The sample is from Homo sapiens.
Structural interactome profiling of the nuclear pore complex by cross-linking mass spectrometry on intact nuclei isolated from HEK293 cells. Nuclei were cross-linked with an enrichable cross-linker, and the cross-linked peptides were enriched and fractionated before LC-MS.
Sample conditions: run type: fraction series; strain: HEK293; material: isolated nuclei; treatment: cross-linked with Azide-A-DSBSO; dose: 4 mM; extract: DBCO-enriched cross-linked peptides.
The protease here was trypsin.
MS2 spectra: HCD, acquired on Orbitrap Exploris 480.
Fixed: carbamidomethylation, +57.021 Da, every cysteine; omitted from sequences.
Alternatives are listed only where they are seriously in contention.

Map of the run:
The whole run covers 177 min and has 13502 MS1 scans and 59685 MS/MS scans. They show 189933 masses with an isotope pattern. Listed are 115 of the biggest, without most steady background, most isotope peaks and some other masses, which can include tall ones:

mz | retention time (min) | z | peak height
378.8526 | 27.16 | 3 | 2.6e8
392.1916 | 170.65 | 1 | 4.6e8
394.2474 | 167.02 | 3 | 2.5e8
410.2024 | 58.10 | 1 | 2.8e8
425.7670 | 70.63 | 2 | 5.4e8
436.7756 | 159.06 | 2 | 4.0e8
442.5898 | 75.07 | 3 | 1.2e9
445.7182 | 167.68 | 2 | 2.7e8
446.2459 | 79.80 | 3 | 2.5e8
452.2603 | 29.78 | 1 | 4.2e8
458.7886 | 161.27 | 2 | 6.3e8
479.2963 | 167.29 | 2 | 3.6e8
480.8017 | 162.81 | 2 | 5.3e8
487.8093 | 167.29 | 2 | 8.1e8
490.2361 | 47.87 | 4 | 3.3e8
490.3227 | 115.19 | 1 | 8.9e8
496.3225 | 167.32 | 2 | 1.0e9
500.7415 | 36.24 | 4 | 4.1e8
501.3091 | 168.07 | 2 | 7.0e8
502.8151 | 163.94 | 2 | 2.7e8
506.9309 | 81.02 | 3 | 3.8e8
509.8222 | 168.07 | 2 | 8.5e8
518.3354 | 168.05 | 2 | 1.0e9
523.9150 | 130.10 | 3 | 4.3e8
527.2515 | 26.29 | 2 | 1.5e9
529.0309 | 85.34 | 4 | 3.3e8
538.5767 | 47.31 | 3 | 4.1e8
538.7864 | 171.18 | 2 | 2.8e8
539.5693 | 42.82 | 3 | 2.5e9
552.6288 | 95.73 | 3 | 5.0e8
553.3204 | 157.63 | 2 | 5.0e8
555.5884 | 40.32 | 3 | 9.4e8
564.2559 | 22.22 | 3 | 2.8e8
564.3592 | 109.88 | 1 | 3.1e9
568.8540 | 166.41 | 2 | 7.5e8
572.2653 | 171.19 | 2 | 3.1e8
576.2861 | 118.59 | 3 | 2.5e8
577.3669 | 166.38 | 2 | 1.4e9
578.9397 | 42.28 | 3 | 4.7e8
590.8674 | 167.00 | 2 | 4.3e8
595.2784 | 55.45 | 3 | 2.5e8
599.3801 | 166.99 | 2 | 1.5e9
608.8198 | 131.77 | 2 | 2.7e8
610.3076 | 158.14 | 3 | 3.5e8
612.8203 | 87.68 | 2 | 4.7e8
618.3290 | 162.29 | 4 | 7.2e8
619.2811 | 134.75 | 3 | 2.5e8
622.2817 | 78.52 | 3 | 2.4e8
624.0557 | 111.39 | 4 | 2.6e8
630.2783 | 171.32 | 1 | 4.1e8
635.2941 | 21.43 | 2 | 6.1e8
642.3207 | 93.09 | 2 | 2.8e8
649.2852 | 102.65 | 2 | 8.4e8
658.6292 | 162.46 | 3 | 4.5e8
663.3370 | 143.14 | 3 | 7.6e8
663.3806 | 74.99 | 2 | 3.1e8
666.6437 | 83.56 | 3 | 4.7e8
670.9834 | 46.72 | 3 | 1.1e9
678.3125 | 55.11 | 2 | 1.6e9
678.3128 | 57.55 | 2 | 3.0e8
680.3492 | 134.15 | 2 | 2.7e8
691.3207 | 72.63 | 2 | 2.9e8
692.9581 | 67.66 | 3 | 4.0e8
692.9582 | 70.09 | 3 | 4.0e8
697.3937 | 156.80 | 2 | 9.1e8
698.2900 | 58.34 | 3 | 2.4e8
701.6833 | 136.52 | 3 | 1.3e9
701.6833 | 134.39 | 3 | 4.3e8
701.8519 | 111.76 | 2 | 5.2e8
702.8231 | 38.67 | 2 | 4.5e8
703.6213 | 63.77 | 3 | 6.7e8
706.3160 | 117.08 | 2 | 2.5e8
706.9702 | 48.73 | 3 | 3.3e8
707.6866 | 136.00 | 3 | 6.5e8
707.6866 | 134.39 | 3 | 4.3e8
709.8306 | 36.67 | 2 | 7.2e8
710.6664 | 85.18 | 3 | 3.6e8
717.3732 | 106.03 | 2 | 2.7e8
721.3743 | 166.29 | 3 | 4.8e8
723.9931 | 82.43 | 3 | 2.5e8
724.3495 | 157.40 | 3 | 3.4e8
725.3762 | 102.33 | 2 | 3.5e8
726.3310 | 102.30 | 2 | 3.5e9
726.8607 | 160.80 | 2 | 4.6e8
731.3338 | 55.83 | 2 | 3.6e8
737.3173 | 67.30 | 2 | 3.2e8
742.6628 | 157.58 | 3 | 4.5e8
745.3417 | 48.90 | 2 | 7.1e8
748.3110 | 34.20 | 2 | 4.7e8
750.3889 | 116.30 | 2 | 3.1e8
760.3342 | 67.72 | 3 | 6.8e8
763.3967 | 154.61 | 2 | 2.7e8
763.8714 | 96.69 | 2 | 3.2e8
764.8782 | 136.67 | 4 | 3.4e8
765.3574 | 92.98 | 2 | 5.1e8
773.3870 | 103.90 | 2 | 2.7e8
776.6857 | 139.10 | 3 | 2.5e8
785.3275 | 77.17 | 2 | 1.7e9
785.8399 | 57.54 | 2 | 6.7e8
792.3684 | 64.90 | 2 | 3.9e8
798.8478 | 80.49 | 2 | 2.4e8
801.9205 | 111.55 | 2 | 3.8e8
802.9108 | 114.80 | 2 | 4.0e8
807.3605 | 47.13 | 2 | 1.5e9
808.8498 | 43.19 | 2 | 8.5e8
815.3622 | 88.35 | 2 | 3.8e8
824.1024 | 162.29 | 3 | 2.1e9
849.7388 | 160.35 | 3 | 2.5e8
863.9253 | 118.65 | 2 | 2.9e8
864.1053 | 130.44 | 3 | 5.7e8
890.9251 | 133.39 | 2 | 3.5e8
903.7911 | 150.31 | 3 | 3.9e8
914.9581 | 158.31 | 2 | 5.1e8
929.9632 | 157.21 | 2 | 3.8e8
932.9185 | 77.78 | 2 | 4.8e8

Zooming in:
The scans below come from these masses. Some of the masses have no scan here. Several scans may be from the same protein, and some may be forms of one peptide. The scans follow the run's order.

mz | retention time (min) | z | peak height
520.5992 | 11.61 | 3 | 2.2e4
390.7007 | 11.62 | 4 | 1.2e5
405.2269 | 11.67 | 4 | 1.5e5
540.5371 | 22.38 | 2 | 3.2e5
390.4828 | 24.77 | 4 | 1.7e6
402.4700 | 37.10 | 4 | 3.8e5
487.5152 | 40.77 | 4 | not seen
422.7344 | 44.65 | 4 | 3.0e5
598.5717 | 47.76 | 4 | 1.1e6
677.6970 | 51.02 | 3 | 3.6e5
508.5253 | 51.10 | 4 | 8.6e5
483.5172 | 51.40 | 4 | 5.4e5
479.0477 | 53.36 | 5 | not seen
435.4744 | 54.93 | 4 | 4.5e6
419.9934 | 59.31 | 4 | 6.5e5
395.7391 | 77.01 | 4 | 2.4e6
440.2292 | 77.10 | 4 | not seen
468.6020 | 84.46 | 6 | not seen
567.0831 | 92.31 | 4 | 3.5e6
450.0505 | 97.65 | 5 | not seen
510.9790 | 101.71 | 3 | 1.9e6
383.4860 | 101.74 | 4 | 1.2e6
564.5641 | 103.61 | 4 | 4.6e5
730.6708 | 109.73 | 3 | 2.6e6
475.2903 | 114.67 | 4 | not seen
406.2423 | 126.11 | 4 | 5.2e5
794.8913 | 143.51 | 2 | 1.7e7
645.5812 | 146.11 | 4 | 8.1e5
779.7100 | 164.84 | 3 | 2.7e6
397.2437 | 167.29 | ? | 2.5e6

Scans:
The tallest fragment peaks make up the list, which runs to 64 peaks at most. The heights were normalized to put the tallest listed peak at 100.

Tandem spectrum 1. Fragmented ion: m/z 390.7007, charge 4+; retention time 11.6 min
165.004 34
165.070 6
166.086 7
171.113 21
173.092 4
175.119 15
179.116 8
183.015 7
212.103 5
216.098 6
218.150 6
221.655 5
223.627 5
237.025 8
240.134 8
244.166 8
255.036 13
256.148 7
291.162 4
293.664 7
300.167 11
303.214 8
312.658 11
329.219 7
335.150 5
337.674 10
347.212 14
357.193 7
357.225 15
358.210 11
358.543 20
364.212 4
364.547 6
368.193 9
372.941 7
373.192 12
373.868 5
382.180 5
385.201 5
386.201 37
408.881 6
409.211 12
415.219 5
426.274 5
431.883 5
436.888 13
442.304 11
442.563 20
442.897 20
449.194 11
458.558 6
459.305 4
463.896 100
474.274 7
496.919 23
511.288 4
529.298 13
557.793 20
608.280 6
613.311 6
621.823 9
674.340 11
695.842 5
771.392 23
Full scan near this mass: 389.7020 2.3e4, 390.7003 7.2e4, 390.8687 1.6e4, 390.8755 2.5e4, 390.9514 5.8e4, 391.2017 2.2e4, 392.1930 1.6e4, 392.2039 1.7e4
Marked peaks:
b2: 171.113
y1: 175.119
internal QS: 216.098
y2: 335.150
y5^2: 337.674
y12^4: 372.941
y12^4 iso1: 373.192
y6^2: 386.201
y3: 449.194
y11^3: 463.896
y12^3: 496.919
y9^2: 557.793
y10^2: 621.823
y5: 674.340
y6: 771.392
Best hit: AVM[Oxidation]QSQKPPKNCR (99%)
Source protein: Structural maintenance of chromosomes protein 6 (SMC6, Q96SB8)

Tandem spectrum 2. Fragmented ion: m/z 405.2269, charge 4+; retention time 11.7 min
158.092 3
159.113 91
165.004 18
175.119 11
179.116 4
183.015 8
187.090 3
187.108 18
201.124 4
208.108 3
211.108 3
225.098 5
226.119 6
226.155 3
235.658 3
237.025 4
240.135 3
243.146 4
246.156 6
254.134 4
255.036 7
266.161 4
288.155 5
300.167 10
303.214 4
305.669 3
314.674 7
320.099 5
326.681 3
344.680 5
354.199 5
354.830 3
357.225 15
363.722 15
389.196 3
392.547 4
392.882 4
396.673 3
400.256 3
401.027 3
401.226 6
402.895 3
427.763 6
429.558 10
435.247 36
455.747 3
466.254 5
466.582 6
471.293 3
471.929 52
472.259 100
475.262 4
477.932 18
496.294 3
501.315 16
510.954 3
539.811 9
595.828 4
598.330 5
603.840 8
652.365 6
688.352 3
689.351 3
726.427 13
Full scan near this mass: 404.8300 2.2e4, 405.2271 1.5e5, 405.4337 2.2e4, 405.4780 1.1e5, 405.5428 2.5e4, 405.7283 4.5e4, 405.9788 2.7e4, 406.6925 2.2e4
Marked peaks:
a2: 159.113
b2: 187.108
y2: 303.214
y10^3: 402.895
y7^2: 427.763
y11^3: 435.247
y12^3: 477.932
y8^2: 496.294
y4: 501.315
y13^3: 510.954
y9^2: 539.811
y10^2: 603.840
y11^2: 652.365
y6: 726.427
Best hit: SVQPQSHKPQPTRK (99%)
Source protein: La-related protein 1 (LARP1, Q6PKG0)

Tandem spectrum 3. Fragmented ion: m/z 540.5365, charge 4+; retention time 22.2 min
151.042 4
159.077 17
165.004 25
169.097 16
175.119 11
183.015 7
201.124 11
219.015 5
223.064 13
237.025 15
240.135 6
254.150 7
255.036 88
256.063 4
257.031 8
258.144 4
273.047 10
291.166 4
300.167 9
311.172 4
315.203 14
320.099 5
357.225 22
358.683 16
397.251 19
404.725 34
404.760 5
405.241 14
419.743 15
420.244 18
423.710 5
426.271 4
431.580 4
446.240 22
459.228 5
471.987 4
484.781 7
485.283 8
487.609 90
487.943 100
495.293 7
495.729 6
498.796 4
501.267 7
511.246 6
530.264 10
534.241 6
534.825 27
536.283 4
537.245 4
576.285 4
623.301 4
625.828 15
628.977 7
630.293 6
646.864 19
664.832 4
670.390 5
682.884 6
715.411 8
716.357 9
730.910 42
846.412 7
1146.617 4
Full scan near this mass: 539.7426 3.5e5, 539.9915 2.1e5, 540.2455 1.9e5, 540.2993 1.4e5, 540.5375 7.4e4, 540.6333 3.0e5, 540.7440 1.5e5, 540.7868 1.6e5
Marked peaks: no assignments
Best hit: no reliable match

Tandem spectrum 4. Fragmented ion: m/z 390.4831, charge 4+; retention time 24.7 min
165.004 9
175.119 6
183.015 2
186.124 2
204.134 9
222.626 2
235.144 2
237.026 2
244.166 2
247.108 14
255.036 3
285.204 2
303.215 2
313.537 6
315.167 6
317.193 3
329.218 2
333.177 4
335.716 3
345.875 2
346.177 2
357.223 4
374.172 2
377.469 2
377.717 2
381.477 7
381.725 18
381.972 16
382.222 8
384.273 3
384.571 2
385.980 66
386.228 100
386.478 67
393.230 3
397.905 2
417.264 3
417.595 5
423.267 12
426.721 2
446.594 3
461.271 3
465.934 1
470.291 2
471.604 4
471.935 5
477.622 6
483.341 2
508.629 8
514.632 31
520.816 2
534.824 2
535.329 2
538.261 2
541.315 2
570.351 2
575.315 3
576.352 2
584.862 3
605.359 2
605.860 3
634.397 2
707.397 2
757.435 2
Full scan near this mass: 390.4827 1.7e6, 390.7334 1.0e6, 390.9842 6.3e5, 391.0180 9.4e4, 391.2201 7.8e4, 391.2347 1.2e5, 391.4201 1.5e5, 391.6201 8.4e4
Marked peaks:
y2-18: 186.124
y2: 204.134
y4-17^2: 222.626
internal RK: 285.204
y3-18: 315.167
y3: 333.177
y9^3: 357.223
b3-17: 374.172
internal VRK: 384.273
p-18^4: 385.980
p-17^4: 386.228
p-17^4 iso1: 386.478
y7^2: 393.230
y11^3: 423.267
y4: 461.271
b12^3: 471.604
b12^3 iso1: 471.935
y12^3: 477.622
internal VVRK: 483.341
y9^2: 535.329
b9-17^2: 541.315
y5: 575.315
y10-17^2: 576.352
y10^2: 584.862
b10-17^2: 605.359
b10-17^2 iso1: 605.860
y11^2: 634.397
b6-17: 757.435
Best hit: QYVVRKPLNKEGK (99%)
Source protein: Small ribosomal subunit protein eS6 (RPS6, P62753)

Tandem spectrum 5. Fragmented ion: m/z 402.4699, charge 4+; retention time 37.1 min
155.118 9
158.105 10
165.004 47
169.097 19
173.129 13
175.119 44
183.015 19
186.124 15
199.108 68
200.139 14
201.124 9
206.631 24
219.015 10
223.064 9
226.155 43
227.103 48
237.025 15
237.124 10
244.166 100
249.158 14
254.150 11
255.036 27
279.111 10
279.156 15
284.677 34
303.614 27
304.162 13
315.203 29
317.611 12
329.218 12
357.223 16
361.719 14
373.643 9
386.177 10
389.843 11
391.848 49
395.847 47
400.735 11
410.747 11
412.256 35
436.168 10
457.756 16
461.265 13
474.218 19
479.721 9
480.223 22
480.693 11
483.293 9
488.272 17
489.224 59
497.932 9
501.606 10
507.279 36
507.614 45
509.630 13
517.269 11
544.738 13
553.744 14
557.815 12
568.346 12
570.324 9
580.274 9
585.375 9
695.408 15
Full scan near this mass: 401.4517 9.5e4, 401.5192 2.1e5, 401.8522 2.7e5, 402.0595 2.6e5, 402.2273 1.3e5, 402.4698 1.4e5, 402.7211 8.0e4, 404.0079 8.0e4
Marked peaks:
y2-18: 226.155
y2: 244.166
y5-17^2: 284.677
y7^2: 357.223
y8^2: 400.735
y9^2: 457.756
y14^3: 488.272
y15^3: 507.279
y15^3 iso1: 507.614
y11^2: 557.815
y5-17: 568.346
b6: 580.274
y5: 585.375
Best hit: SGGKYSLNSGAVKNPK (99%)
Source protein: Zinc finger protein 35 (ZNF35, P13682)

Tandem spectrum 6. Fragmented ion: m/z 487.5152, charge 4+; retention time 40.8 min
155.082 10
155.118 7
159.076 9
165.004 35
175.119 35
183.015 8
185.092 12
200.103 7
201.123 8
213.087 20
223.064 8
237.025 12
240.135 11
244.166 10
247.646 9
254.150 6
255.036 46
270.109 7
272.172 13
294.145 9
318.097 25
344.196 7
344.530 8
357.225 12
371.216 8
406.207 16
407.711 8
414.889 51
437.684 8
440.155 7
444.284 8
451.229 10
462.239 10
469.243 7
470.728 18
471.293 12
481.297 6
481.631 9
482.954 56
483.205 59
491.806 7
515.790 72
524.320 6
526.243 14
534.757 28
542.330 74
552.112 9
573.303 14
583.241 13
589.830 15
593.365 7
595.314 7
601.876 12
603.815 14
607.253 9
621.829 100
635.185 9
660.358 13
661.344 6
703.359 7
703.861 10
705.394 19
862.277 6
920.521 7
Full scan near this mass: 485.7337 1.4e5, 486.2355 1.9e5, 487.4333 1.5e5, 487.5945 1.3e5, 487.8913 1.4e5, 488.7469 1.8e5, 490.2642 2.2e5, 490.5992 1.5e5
Marked peaks:
y2-17: 201.123
y6^3: 240.135
y9^3: 344.196
y9^3 iso1: 344.530
y11^3: 414.889
y4: 462.239
y12^3: 469.243
b5: 471.293
y9^2: 515.790
b6-18: 524.320
b6: 542.330
y10^2: 573.303
y11-64^2: 589.830
y11^2: 621.829
y12^2: 703.359
y12^2 iso1: 703.861
b7: 705.394
Best hit: KLASAAYPDPSKQKPM[Oxidation]AK (90%)
Source protein: Tyrosine--tRNA ligase, cytoplasmic (YARS1, P54577)

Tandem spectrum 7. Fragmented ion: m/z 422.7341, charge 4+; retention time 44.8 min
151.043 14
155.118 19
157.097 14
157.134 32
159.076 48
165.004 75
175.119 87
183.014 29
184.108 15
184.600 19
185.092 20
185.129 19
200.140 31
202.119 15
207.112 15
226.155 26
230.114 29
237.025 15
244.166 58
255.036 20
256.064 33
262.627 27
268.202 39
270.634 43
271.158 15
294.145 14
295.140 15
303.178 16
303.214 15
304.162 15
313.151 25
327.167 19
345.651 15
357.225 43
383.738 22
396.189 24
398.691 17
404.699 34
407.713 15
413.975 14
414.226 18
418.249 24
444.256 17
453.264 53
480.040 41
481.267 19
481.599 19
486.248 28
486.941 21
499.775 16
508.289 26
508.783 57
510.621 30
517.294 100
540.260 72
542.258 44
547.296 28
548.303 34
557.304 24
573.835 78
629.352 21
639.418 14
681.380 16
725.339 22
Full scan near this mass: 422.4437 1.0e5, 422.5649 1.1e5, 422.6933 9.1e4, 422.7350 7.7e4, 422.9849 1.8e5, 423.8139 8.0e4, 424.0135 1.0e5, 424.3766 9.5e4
Marked peaks:
b2: 159.076
a3: 202.119
y2-18: 226.155
b3: 230.114
y2: 244.166
internal PSQ-18: 295.140
internal PSQ: 313.151
b4: 327.167
b5-18: 396.189
y8-18^2: 444.256
y8^2: 453.264
y13^3: 486.941
y9-18^2: 508.289
y9-17^2: 508.783
y14^3: 510.621
y9^2: 517.294
b6: 542.258
y10^2: 573.835
y11-17^2: 629.352
y12^2: 681.380
Best hit: SAAPSQLQGNSFKKPK (90%)
Source protein: DNA repair and recombination protein RAD54B (RAD54B, Q9Y620)

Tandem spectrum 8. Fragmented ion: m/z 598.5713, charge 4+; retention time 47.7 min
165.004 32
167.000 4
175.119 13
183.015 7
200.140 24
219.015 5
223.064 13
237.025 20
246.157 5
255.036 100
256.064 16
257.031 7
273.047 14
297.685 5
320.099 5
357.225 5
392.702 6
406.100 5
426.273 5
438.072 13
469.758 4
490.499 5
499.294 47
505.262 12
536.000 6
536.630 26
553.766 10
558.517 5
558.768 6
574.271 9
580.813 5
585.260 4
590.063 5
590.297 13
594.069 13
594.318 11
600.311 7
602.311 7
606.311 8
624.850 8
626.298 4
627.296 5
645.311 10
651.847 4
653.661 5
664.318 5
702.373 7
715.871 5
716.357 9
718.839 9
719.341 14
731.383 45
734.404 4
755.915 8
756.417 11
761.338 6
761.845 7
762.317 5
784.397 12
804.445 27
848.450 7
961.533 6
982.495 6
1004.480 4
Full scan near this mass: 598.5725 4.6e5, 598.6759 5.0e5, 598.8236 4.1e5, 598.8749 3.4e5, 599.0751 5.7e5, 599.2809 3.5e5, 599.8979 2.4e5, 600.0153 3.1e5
Marked peaks:
b2: 200.140
b8^2: 392.702
y5: 505.262
y16^3: 536.630
y23^4: 580.813
p-18^4: 594.069
p-17^4: 594.318
b13^2: 602.311
y6: 606.311
b14^2: 651.847
y21^3: 702.373
b15^2: 715.871
y22^3: 731.383
y7: 734.404
y15^2: 755.915
y15^2 iso1: 756.417
b8: 784.397
y16^2: 804.445
y8: 848.450
y9: 961.533
Best hit: AKSSTATHPPGPAVQLNKTPSSSK (90%)
Source protein: Ribosomal RNA processing protein 1 homolog B (RRP1B, Q14684)

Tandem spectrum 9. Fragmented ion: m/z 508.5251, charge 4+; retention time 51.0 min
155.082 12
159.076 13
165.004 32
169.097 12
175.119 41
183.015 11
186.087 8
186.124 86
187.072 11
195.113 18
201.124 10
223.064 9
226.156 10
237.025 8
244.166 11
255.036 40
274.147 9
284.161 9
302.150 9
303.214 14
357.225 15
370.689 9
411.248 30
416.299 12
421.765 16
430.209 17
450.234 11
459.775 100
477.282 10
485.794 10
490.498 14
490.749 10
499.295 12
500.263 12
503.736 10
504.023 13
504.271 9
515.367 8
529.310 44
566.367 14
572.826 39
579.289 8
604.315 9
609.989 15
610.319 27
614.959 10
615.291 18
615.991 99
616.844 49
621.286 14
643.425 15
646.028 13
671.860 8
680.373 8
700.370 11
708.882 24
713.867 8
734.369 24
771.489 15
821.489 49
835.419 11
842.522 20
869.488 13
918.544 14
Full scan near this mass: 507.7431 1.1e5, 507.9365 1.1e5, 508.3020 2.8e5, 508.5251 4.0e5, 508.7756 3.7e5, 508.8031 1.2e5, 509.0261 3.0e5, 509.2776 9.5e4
Marked peaks:
internal PG: 155.082
b2-17: 169.097
y1: 175.119
internal QG: 186.087
b2: 186.124
internal KP: 226.156
internal PGF: 302.150
y2: 303.214
y3: 416.299
y7^2: 421.765
internal PGFQ: 430.209
y8-17^2: 477.282
y8^2: 485.794
p-18^4: 504.023
p-17^4: 504.271
y4: 515.367
y9^2: 529.310
y10^2: 572.826
internal PGFQGQ: 615.291
y17^3: 615.991
y5: 643.425
y12-17^2: 671.860
y12^2: 680.373
y13-17^2: 700.370
y13^2: 708.882
y6: 771.489
y7: 842.522
Best hit: GKPGFQGQSSSQAQQVIKR (99%)
Source protein: Zinc finger and BTB domain-containing protein 21 (ZBTB21, Q9ULJ3)

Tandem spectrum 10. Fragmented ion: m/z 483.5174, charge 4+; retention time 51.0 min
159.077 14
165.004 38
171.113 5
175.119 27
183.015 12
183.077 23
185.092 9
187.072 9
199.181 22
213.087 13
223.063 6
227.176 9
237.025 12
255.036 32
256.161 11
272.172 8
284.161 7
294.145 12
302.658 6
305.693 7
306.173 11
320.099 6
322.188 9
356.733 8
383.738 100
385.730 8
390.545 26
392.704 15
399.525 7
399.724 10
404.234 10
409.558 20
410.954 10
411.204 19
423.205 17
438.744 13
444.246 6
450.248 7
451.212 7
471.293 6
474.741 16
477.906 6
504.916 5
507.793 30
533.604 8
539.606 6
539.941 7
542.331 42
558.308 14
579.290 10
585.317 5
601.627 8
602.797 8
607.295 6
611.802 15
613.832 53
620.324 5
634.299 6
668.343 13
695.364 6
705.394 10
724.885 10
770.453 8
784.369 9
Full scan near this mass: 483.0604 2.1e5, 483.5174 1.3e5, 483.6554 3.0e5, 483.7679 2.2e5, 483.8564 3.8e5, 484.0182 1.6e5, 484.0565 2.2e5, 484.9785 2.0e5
Relative to scan 6, this peptide measures about 15.99 Da lighter. Shared peaks include scan 6's b5, b6 and b7. Shifted by that mass, divided by the ion's charge: that scan's y9^2 to 507.793, y11^2 to 613.832, y11^3 to 409.558, y12^2 to 695.364.
Marked peaks:
y11^3: 409.558
b5: 471.293
y9^2: 507.793
b6: 542.331
y11^2: 613.832
y12^2: 695.364
b7: 705.394
Best hit: KLASAAYPDPSKQKPMAK (60%)
Source protein: Tyrosine--tRNA ligase, cytoplasmic (YARS1, P54577), if the peptide is right

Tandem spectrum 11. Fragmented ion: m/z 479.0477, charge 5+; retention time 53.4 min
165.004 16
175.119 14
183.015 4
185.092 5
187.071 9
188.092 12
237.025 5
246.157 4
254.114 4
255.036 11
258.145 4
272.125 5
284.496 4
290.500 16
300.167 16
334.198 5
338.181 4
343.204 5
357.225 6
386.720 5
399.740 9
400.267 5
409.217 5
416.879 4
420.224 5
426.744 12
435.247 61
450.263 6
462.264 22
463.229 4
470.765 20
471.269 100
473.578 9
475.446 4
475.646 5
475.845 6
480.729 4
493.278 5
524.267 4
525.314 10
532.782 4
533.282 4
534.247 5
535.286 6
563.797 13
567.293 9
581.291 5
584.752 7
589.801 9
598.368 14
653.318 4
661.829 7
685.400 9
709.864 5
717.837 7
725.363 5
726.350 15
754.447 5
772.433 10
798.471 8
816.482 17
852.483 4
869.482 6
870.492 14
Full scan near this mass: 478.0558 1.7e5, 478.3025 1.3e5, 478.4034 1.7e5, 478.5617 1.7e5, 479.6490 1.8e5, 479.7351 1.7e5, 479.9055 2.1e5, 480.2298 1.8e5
Marked peaks:
y1: 175.119
internal PS: 185.092
internal GE: 187.071
internal PSS-18: 254.114
internal PSS: 272.125
y8^3: 290.500
y6-18^2: 334.198
y6^2: 343.204
y7^2: 386.720
y3: 400.267
b4: 420.224
y8^2: 435.247
y9^2: 470.765
p-18^5: 475.446
p-17^5: 475.646
p-17^5 iso1: 475.845
b10-17^2: 524.267
b10^2: 532.782
b10^2 iso1: 533.282
y10^2: 535.286
y11^2: 563.797
b5: 567.293
b11-17^2: 581.291
b11^2: 589.801
y5: 598.368
b13-17^2: 653.318
b13^2: 661.829
y6: 685.400
b14-17^2: 717.837
b7: 725.363
b14^2: 726.350
y7: 772.433
y8: 869.482
Best hit: KFSGFSAKPNNSGEAPSSPTPKR (99%)
Source protein: DNA ligase 3 (LIG3, P49916)

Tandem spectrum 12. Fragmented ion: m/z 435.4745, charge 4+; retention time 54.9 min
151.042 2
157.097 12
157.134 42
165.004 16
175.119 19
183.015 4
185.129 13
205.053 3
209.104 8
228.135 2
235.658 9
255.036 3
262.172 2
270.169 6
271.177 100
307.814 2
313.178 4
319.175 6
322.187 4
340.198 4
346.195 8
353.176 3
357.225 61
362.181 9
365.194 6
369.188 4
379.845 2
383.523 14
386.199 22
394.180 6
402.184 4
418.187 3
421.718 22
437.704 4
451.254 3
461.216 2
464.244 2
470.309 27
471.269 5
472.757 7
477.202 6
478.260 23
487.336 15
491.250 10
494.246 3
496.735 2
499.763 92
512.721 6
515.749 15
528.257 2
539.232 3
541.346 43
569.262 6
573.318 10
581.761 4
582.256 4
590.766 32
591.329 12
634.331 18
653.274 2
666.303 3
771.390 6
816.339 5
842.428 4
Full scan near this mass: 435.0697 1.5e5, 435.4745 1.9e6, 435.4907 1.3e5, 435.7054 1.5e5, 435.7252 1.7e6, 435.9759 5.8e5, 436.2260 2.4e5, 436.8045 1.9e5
Marked peaks: no assignments
Best hit: no confident match

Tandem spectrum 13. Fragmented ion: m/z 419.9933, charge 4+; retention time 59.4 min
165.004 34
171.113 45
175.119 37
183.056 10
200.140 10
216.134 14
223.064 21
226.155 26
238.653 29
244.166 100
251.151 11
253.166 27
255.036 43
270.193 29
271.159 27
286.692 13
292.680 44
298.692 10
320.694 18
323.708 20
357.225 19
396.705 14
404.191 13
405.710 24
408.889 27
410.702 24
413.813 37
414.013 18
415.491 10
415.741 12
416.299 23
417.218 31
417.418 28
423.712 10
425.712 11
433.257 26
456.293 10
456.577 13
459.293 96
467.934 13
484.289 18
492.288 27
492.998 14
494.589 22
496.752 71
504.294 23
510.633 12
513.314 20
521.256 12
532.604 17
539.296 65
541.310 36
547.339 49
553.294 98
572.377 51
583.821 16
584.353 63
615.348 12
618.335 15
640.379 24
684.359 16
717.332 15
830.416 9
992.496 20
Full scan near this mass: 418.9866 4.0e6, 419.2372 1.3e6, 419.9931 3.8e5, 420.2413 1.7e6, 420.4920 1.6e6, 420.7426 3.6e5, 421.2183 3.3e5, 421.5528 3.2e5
Marked peaks:
y2-18: 226.155
y2: 244.166
y5^2: 286.692
p-18^4: 415.491
p-17^4: 415.741
y4: 459.293
y12^3: 467.934
b8^2: 496.752
y13^3: 510.633
b9^2: 553.294
y5: 572.377
b8: 992.496
Best hit: FKQRYPDGIISKPK (90%)
Source protein: N(6)-adenosine-methyltransferase catalytic subunit METTL3 (METTL3, Q86U44)

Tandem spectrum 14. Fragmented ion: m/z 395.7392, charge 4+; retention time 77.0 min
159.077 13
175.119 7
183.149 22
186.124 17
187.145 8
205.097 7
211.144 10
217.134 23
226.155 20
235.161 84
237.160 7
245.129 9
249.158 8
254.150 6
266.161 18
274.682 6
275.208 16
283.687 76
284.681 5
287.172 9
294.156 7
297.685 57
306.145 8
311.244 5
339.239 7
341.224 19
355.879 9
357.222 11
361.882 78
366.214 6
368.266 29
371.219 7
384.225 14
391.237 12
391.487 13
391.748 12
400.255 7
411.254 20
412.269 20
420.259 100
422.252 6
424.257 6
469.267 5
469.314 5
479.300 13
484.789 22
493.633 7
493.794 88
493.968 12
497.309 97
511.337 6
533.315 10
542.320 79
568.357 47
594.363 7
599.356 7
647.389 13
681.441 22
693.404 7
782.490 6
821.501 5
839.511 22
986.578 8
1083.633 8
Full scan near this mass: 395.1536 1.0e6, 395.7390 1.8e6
Marked peaks:
b2: 159.077
internal PL-28: 183.149
internal GK: 186.124
internal FG: 205.097
internal PL: 211.144
internal PF-28: 217.134
internal KP: 226.155
internal PF: 245.129
b5^2: 249.158
internal HK: 266.161
y2: 275.208
y5^2: 284.681
b3: 287.172
internal GVH: 294.156
b6^2: 297.685
internal FGT: 306.145
internal KPL: 339.239
y6^2: 341.224
y10^3: 361.882
b4-18: 366.214
b7^2: 371.219
b4: 384.225
p-18^4: 391.237
p-18^4 iso1: 391.487
y7^2: 391.748
y8-18^2: 411.254
y3: 412.269
y8^2: 420.259
internal GVHK: 422.252
a5: 469.314
b5-18: 479.300
y9-18^2: 484.789
y14^3: 493.633
y9^2: 493.794
b5: 497.309
y4: 511.337
y10-18^2: 533.315
y10^2: 542.320
y5: 568.357
b6: 594.363
y12^2: 647.389
y6: 681.441
y7: 782.490
y8-18: 821.501
y8: 839.511
y9: 986.578
y10: 1083.633
Best hit: TGKPLPFGTLGVHKK (99%)
Source protein: DNA ligase 3 (LIG3, P49916)

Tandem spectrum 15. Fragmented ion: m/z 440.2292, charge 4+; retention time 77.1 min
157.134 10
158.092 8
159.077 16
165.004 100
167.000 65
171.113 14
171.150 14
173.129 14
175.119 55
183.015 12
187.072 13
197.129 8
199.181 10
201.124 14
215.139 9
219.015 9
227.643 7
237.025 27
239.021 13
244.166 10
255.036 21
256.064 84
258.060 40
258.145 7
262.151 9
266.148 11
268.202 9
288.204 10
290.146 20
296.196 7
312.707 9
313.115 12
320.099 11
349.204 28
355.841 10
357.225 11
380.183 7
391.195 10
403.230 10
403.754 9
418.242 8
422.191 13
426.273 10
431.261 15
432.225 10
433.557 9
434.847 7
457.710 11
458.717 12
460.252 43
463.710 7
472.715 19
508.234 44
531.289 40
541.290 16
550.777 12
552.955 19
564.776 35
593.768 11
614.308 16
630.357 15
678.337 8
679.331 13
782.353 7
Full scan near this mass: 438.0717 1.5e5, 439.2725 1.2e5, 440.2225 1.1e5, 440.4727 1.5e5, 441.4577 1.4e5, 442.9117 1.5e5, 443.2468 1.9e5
Marked peaks:
y1-17: 158.092
y1: 175.119
y5^2: 266.148
y2: 290.146
y3: 403.230
b12^3: 433.557
y4: 460.252
b8-18^2: 463.710
b8^2: 472.715
b9^2: 508.234
y5: 531.289
y15^3: 552.955
b10^2: 564.776
b11^2: 614.308
y6: 630.357
b13^2: 678.337
Best hit: TSDRPYSHALVAGIDR (99%)
Source protein: Large ribosomal subunit protein eL27 (RPL27, P61353)

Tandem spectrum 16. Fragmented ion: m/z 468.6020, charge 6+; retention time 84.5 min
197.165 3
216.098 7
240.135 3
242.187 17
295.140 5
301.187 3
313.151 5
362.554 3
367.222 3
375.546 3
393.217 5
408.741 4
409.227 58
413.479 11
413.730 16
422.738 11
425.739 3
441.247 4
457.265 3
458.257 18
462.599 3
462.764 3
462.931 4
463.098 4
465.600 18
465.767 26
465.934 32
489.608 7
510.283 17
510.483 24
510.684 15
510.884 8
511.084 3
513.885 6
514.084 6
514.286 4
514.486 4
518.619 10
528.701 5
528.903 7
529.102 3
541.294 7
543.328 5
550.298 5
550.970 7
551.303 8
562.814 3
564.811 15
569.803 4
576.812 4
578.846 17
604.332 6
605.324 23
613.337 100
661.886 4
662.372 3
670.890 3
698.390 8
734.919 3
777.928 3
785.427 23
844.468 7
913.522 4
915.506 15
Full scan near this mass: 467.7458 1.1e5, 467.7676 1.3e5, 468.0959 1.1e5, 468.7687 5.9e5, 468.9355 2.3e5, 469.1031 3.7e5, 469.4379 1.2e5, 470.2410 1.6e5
Marked peaks:
internal SQ: 216.098
b2: 242.187
internal PSQ-18: 295.140
internal PSQ: 313.151
b10^3: 362.554
y6^2: 393.217
y10^3: 409.227
internal PSQK: 441.247
y7^2: 457.265
p-18^6: 465.600
p-17^6: 465.767
y12^3: 465.934
y13^3: 489.608
y14^3: 518.619
b10^2: 543.328
y15^3: 550.970
y15^3 iso1: 551.303
y9^2: 564.811
b11^2: 578.846
y10-18^2: 604.332
y10^2: 613.337
b13-18^2: 661.886
b13-17^2: 662.372
b13^2: 670.890
y12^2: 698.390
b15^2: 734.919
y6: 785.427
y7: 913.522
Best hit: LKPPTLIHGQAPSAGLPSQKPKEQQR (90%)
Source protein: Ran-binding protein 3 (RANBP3, Q9H6Z4)

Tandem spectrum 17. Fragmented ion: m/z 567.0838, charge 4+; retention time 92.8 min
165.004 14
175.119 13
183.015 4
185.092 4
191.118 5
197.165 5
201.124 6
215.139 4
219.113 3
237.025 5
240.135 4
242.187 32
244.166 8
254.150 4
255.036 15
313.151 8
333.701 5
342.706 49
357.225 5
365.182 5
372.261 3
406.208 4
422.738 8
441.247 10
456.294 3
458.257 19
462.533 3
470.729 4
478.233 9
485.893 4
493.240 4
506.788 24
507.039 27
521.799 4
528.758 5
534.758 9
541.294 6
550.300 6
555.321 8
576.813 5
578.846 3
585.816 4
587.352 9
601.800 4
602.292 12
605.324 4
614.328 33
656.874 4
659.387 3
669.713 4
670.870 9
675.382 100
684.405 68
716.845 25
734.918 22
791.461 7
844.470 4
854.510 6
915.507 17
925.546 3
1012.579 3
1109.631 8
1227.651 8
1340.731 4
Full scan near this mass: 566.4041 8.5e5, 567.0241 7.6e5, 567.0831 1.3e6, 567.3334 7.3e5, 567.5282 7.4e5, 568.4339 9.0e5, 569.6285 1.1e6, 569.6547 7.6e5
Relative to scan 16, this peptide measures about 541.26 Da lighter. The peaks in common include scan 16's b2, b11^2 and b15^2. Shifted by that mass, divided by the ion's charge: that scan's y6 to 244.166 (y2 here), y7 to 372.261 (y3 here), y10^2 to 342.706 (y6^2 here).
Marked peaks:
internal PS: 185.092
internal TL: 215.139
b2: 242.187
y2: 244.166
internal PSQ: 313.151
y6-18^2: 333.701
y6^2: 342.706
y3: 372.261
internal PSQK: 441.247
y10^2: 506.788
y11^2: 555.321
b11^2: 578.846
y5: 587.352
internal PPTLIH: 659.387
y20^3: 675.382
y6: 684.405
b15^2: 734.918
b16^2: 791.461
y8: 854.510
y9: 925.546
y10: 1012.579
y11: 1109.631
Best hit: LKPPTLIHGQAPSAGLPSQKPK (99%)
Source protein: Ran-binding protein 3 (RANBP3, Q9H6Z4)

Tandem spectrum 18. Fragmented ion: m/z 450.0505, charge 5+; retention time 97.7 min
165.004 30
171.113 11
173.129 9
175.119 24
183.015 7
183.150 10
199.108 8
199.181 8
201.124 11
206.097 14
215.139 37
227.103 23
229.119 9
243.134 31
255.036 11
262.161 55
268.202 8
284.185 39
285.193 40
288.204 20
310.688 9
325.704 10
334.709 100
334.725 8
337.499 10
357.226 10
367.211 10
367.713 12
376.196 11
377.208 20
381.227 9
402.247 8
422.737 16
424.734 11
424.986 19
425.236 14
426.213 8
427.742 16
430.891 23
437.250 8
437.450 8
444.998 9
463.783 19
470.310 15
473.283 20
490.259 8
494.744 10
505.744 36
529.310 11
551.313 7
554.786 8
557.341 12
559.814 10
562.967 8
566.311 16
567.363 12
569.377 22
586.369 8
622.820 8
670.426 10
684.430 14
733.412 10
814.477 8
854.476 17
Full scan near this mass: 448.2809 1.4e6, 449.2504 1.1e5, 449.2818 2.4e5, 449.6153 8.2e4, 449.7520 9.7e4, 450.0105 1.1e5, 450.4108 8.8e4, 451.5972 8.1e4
Marked peaks:
y9^3: 377.208
b6^2: 381.227
y7^2: 427.742
p-64^5: 437.250
p-64^5 iso1: 437.450
y4: 529.310
b4: 551.313
y10^2: 622.820
y7: 854.476
Best hit: HKWVPLQIDM[Oxidation]KPEVPREK (90%)
Source protein: La-related protein 1 (LARP1, Q6PKG0)

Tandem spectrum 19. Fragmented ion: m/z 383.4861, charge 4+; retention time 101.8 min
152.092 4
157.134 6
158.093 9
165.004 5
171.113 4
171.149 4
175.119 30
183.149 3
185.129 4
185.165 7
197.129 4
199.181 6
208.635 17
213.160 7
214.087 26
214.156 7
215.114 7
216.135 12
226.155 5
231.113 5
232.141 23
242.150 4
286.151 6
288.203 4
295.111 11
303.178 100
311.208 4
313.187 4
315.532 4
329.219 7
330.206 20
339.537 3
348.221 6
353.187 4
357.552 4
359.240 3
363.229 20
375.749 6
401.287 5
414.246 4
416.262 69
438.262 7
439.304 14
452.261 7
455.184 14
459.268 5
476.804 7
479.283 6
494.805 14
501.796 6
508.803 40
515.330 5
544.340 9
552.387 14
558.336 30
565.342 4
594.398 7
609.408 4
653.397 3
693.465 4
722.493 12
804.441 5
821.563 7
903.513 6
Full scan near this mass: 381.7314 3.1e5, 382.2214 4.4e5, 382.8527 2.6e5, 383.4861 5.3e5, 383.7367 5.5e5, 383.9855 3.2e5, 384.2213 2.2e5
Marked peaks:
y3^2: 152.092
internal LA-28: 157.134
y1-17: 158.093
y1: 175.119
internal LA: 185.129
internal VL-28: 185.165
y4^2: 208.635
internal VL: 213.160
y2-17: 215.114
internal KP: 226.155
b2-64: 231.113
y2: 232.141
internal LAG: 242.150
y3-17: 286.151
b2: 295.111
y3: 303.178
b9^3: 339.537
y4: 416.262
b8^2: 452.261
b9^2: 508.803
y5: 515.330
b10^2: 558.336
internal PGKVVL: 594.398
b7: 804.441
b8: 903.513
Best hit: FM[Oxidation]KPGKVVLVLAGR (98%)
Source protein: Large ribosomal subunit protein eL27 (RPL27, P61353)

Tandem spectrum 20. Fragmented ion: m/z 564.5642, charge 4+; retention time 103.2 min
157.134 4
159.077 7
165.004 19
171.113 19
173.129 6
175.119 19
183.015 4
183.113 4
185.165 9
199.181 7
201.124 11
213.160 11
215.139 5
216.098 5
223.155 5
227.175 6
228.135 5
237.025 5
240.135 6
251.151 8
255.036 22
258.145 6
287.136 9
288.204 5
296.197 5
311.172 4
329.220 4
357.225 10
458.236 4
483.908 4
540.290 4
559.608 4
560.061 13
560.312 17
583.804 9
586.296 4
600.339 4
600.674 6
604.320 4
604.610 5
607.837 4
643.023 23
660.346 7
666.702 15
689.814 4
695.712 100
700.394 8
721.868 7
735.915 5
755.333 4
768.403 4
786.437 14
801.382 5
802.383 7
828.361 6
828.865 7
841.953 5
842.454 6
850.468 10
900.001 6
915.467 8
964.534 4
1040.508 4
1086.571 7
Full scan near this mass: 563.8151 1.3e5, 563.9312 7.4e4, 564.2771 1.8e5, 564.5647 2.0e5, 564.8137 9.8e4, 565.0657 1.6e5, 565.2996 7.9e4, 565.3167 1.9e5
Marked peaks:
internal SA: 159.077
b2: 171.113
internal IS-28: 173.129
y1: 175.119
internal IS-18: 183.113
internal IS: 201.124
internal QS: 216.098
internal VQ: 228.135
b3-18: 240.135
b3: 258.145
internal SAGA: 287.136
b4-18: 311.172
y8-17^2: 458.236
p-18^4: 560.061
p-17^4: 560.312
b19^3: 600.339
b19^3 iso1: 600.674
y5: 604.320
y11^2: 607.837
y19^3: 643.023
y20^3: 666.702
y21^3: 695.712
y13^2: 700.394
y14^2: 735.915
y15^2: 786.437
y16-17^2: 841.953
y16-17^2 iso1: 842.454
y16^2: 850.468
b19^2: 900.001
y8-17: 915.467
y10: 1086.571
Best hit: GISAGAVQTAGKKGPQSLFNAPR (99%)
Source protein: 28S rRNA (cytosine(4447)-C(5))-methyltransferase (NOP2, P46087)

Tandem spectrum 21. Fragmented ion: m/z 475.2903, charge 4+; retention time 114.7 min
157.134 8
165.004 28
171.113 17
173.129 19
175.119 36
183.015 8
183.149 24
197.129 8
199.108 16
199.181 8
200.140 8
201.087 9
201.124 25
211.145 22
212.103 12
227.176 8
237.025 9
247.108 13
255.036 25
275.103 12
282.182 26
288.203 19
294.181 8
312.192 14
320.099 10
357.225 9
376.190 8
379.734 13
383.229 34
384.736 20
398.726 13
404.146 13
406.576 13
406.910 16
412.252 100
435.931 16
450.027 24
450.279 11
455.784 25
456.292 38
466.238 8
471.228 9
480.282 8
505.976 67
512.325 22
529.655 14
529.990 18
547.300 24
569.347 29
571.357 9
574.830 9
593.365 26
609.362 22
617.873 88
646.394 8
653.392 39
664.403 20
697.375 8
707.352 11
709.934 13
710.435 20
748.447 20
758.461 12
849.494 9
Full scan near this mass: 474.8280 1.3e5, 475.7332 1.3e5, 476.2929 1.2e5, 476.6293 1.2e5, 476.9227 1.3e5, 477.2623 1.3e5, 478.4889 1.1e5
Marked peaks:
a2: 171.113
y1: 175.119
internal PL-28: 183.149
b2: 199.108
internal PL: 211.145
internal PN: 212.103
internal PLA: 282.182
b3-18: 294.181
b3: 312.192
internal SRI: 357.225
b4: 383.229
y11^3: 412.252
y12^3: 435.931
y17^4: 450.027
y17^4 iso1: 450.279
y8^2: 455.784
b5: 480.282
y14^3: 505.976
y9^2: 512.325
y15^3: 529.655
y15^3 iso1: 529.990
y10^2: 569.347
b6: 593.365
y11-17^2: 609.362
y11^2: 617.873
b7-18: 646.394
y12^2: 653.392
b7: 664.403
y13^2: 709.934
y13^2 iso1: 710.435
b15-18^2: 748.447
y14^2: 758.461
Best hit: TPLAPLAPNLGKPSRIPR (99%)
Source protein: Neuron navigator 1 (NAV1, Q8NEY1)

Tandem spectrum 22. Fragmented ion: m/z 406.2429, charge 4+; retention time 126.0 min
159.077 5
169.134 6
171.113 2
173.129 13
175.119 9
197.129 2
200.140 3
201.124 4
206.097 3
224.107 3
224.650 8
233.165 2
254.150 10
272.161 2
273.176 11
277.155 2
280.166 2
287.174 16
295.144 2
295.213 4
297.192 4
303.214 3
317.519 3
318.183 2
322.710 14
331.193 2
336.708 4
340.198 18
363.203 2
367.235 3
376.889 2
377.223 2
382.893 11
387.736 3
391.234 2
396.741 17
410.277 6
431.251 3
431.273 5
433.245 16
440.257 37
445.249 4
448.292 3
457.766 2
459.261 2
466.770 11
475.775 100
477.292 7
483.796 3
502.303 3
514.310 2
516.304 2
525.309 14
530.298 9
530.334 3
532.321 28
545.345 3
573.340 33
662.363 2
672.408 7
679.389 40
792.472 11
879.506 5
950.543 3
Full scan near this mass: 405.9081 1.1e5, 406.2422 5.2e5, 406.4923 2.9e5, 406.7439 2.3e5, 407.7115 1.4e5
Marked peaks:
internal AS: 159.077
internal PV-28: 169.134
internal VA: 171.113
internal SL-28: 173.129
y1: 175.119
internal PV: 197.129
b2: 200.140
internal SL: 201.124
internal ASL-18: 254.150
internal ASL: 272.161
internal LY: 277.155
b5^2: 287.174
b3-18: 295.213
y2: 303.214
y8^3: 317.519
y5-18^2: 331.193
b6^2: 336.708
y5^2: 340.198
y10^3: 382.893
y6-18^2: 387.736
y6^2: 396.741
y7-18^2: 431.251
y3: 431.273
y7^2: 440.257
b4-17: 459.261
y8-18^2: 466.770
y8^2: 475.775
internal KLYP: 502.303
y4-18: 514.310
y9-18^2: 516.304
y9^2: 525.309
y4: 532.321
a5: 545.345
b5: 573.340
y5-17: 662.363
b6: 672.408
y5: 679.389
y6: 792.472
y7: 879.506
y8: 950.543
Best hit: AKLYPVASLFTQKR (99%)
Source protein: Pyruvate dehydrogenase phosphatase regulatory subunit, mitochondrial (PDPR, Q8NCN5)

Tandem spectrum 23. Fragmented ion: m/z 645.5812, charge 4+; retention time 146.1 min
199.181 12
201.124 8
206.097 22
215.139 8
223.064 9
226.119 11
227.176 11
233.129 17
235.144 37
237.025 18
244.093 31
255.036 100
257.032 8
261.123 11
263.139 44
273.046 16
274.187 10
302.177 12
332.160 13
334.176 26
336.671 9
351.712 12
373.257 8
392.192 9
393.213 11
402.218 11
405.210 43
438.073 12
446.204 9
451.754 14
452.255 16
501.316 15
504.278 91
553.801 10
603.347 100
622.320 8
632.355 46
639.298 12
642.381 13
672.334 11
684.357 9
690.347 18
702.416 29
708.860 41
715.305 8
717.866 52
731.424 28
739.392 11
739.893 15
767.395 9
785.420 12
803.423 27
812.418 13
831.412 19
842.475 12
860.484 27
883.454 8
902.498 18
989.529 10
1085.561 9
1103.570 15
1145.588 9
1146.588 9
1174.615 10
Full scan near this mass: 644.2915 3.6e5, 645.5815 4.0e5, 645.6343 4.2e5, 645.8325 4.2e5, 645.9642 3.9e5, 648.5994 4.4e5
Marked peaks:
internal TV: 201.124
internal TL: 215.139
internal QP: 226.119
internal PY-28: 233.129
a2: 235.144
internal DQ: 244.093
internal PY: 261.123
b2: 263.139
y5^2: 302.177
internal YAP: 332.160
b3: 334.176
y6^2: 351.712
y3: 405.210
internal PYAN: 446.204
y4: 504.278
y5: 603.347
b7-18: 672.334
b7: 690.347
y6: 702.416
y13-18^2: 708.860
y13^2: 717.866
b8-18: 785.420
y8-18: 842.475
y8: 860.484
b9: 902.498
y9: 989.529
y10-18: 1085.561
y10: 1103.570
b11: 1145.588
b11 iso1: 1146.588
y11: 1174.615
Best hit: VYAPASTLVDQPYANEGTVVVTER (99%)
Source protein: Desmoglein-2 (DSG2, Q14126)

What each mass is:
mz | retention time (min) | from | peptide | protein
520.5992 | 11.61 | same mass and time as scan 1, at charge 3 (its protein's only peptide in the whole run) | AVM[Oxidation]QSQKPPKNCR | SMC6 (rests on one peptide)
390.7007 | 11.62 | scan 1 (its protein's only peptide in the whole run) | AVM[Oxidation]QSQKPPKNCR | SMC6 (rests on one peptide)
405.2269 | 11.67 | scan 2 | SVQPQSHKPQPTRK | LARP1
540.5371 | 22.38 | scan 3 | unassigned | -
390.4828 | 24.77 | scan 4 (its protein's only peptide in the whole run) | QYVVRKPLNKEGK | RPS6 (rests on one peptide)
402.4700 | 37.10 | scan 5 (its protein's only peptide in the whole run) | SGGKYSLNSGAVKNPK | ZNF35 (rests on one peptide)
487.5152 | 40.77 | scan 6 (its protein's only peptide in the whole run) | KLASAAYPDPSKQKPM[Oxidation]AK | YARS1 (rests on one peptide)
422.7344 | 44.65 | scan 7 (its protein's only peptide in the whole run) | SAAPSQLQGNSFKKPK | RAD54B (rests on one peptide)
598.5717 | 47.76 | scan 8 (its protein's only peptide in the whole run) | AKSSTATHPPGPAVQLNKTPSSSK | RRP1B (rests on one peptide)
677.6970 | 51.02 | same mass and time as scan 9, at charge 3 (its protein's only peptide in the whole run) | GKPGFQGQSSSQAQQVIKR | ZBTB21 (rests on one peptide)
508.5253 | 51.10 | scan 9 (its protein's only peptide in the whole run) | GKPGFQGQSSSQAQQVIKR | ZBTB21 (rests on one peptide)
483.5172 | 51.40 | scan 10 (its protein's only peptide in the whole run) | KLASAAYPDPSKQKPMAK (uncertain) | YARS1, if the peptide is right (rests on one peptide)
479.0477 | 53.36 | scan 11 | KFSGFSAKPNNSGEAPSSPTPKR | LIG3
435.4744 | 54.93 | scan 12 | unassigned | -
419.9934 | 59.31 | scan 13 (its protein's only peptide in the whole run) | FKQRYPDGIISKPK | METTL3 (rests on one peptide)
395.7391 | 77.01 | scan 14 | TGKPLPFGTLGVHKK | LIG3
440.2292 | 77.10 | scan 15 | TSDRPYSHALVAGIDR | RPL27
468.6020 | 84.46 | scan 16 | LKPPTLIHGQAPSAGLPSQKPKEQQR | RANBP3
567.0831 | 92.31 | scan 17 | LKPPTLIHGQAPSAGLPSQKPK | RANBP3
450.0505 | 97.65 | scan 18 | HKWVPLQIDM[Oxidation]KPEVPREK | LARP1
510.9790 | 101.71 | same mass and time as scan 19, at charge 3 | FM[Oxidation]KPGKVVLVLAGR | RPL27
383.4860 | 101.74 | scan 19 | FM[Oxidation]KPGKVVLVLAGR | RPL27
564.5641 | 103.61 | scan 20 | GISAGAVQTAGKKGPQSLFNAPR | NOP2
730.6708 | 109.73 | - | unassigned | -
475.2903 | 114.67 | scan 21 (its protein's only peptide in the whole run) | TPLAPLAPNLGKPSRIPR | NAV1 (rests on one peptide)
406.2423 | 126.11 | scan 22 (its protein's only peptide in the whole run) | AKLYPVASLFTQKR | PDPR (rests on one peptide)
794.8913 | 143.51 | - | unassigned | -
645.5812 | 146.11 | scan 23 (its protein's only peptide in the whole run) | VYAPASTLVDQPYANEGTVVVTER | DSG2 (rests on one peptide)
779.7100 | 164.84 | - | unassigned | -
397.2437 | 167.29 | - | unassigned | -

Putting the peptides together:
- Scans 2 and 18: 2 peptides of La-related protein 1 (LARP1, Q6PKG0). These scans cover residues 186-199 and 250-267 of its 1096 residues.
- Scans 11 and 14: 2 peptides of DNA ligase 3 (LIG3, P49916). These scans cover residues 225-247 and 568-582 of its 1009 residues.
- Scans 15 and 19: 2 peptides of Large ribosomal subunit protein eL27 (RPL27, P61353). These scans cover residues 4-17 and 33-48 of its 136 residues.
- Scans 16 and 17: 2 peptides of Ran-binding protein 3 (RANBP3, Q9H6Z4). These scans cover residues 144-169 of its 567 residues.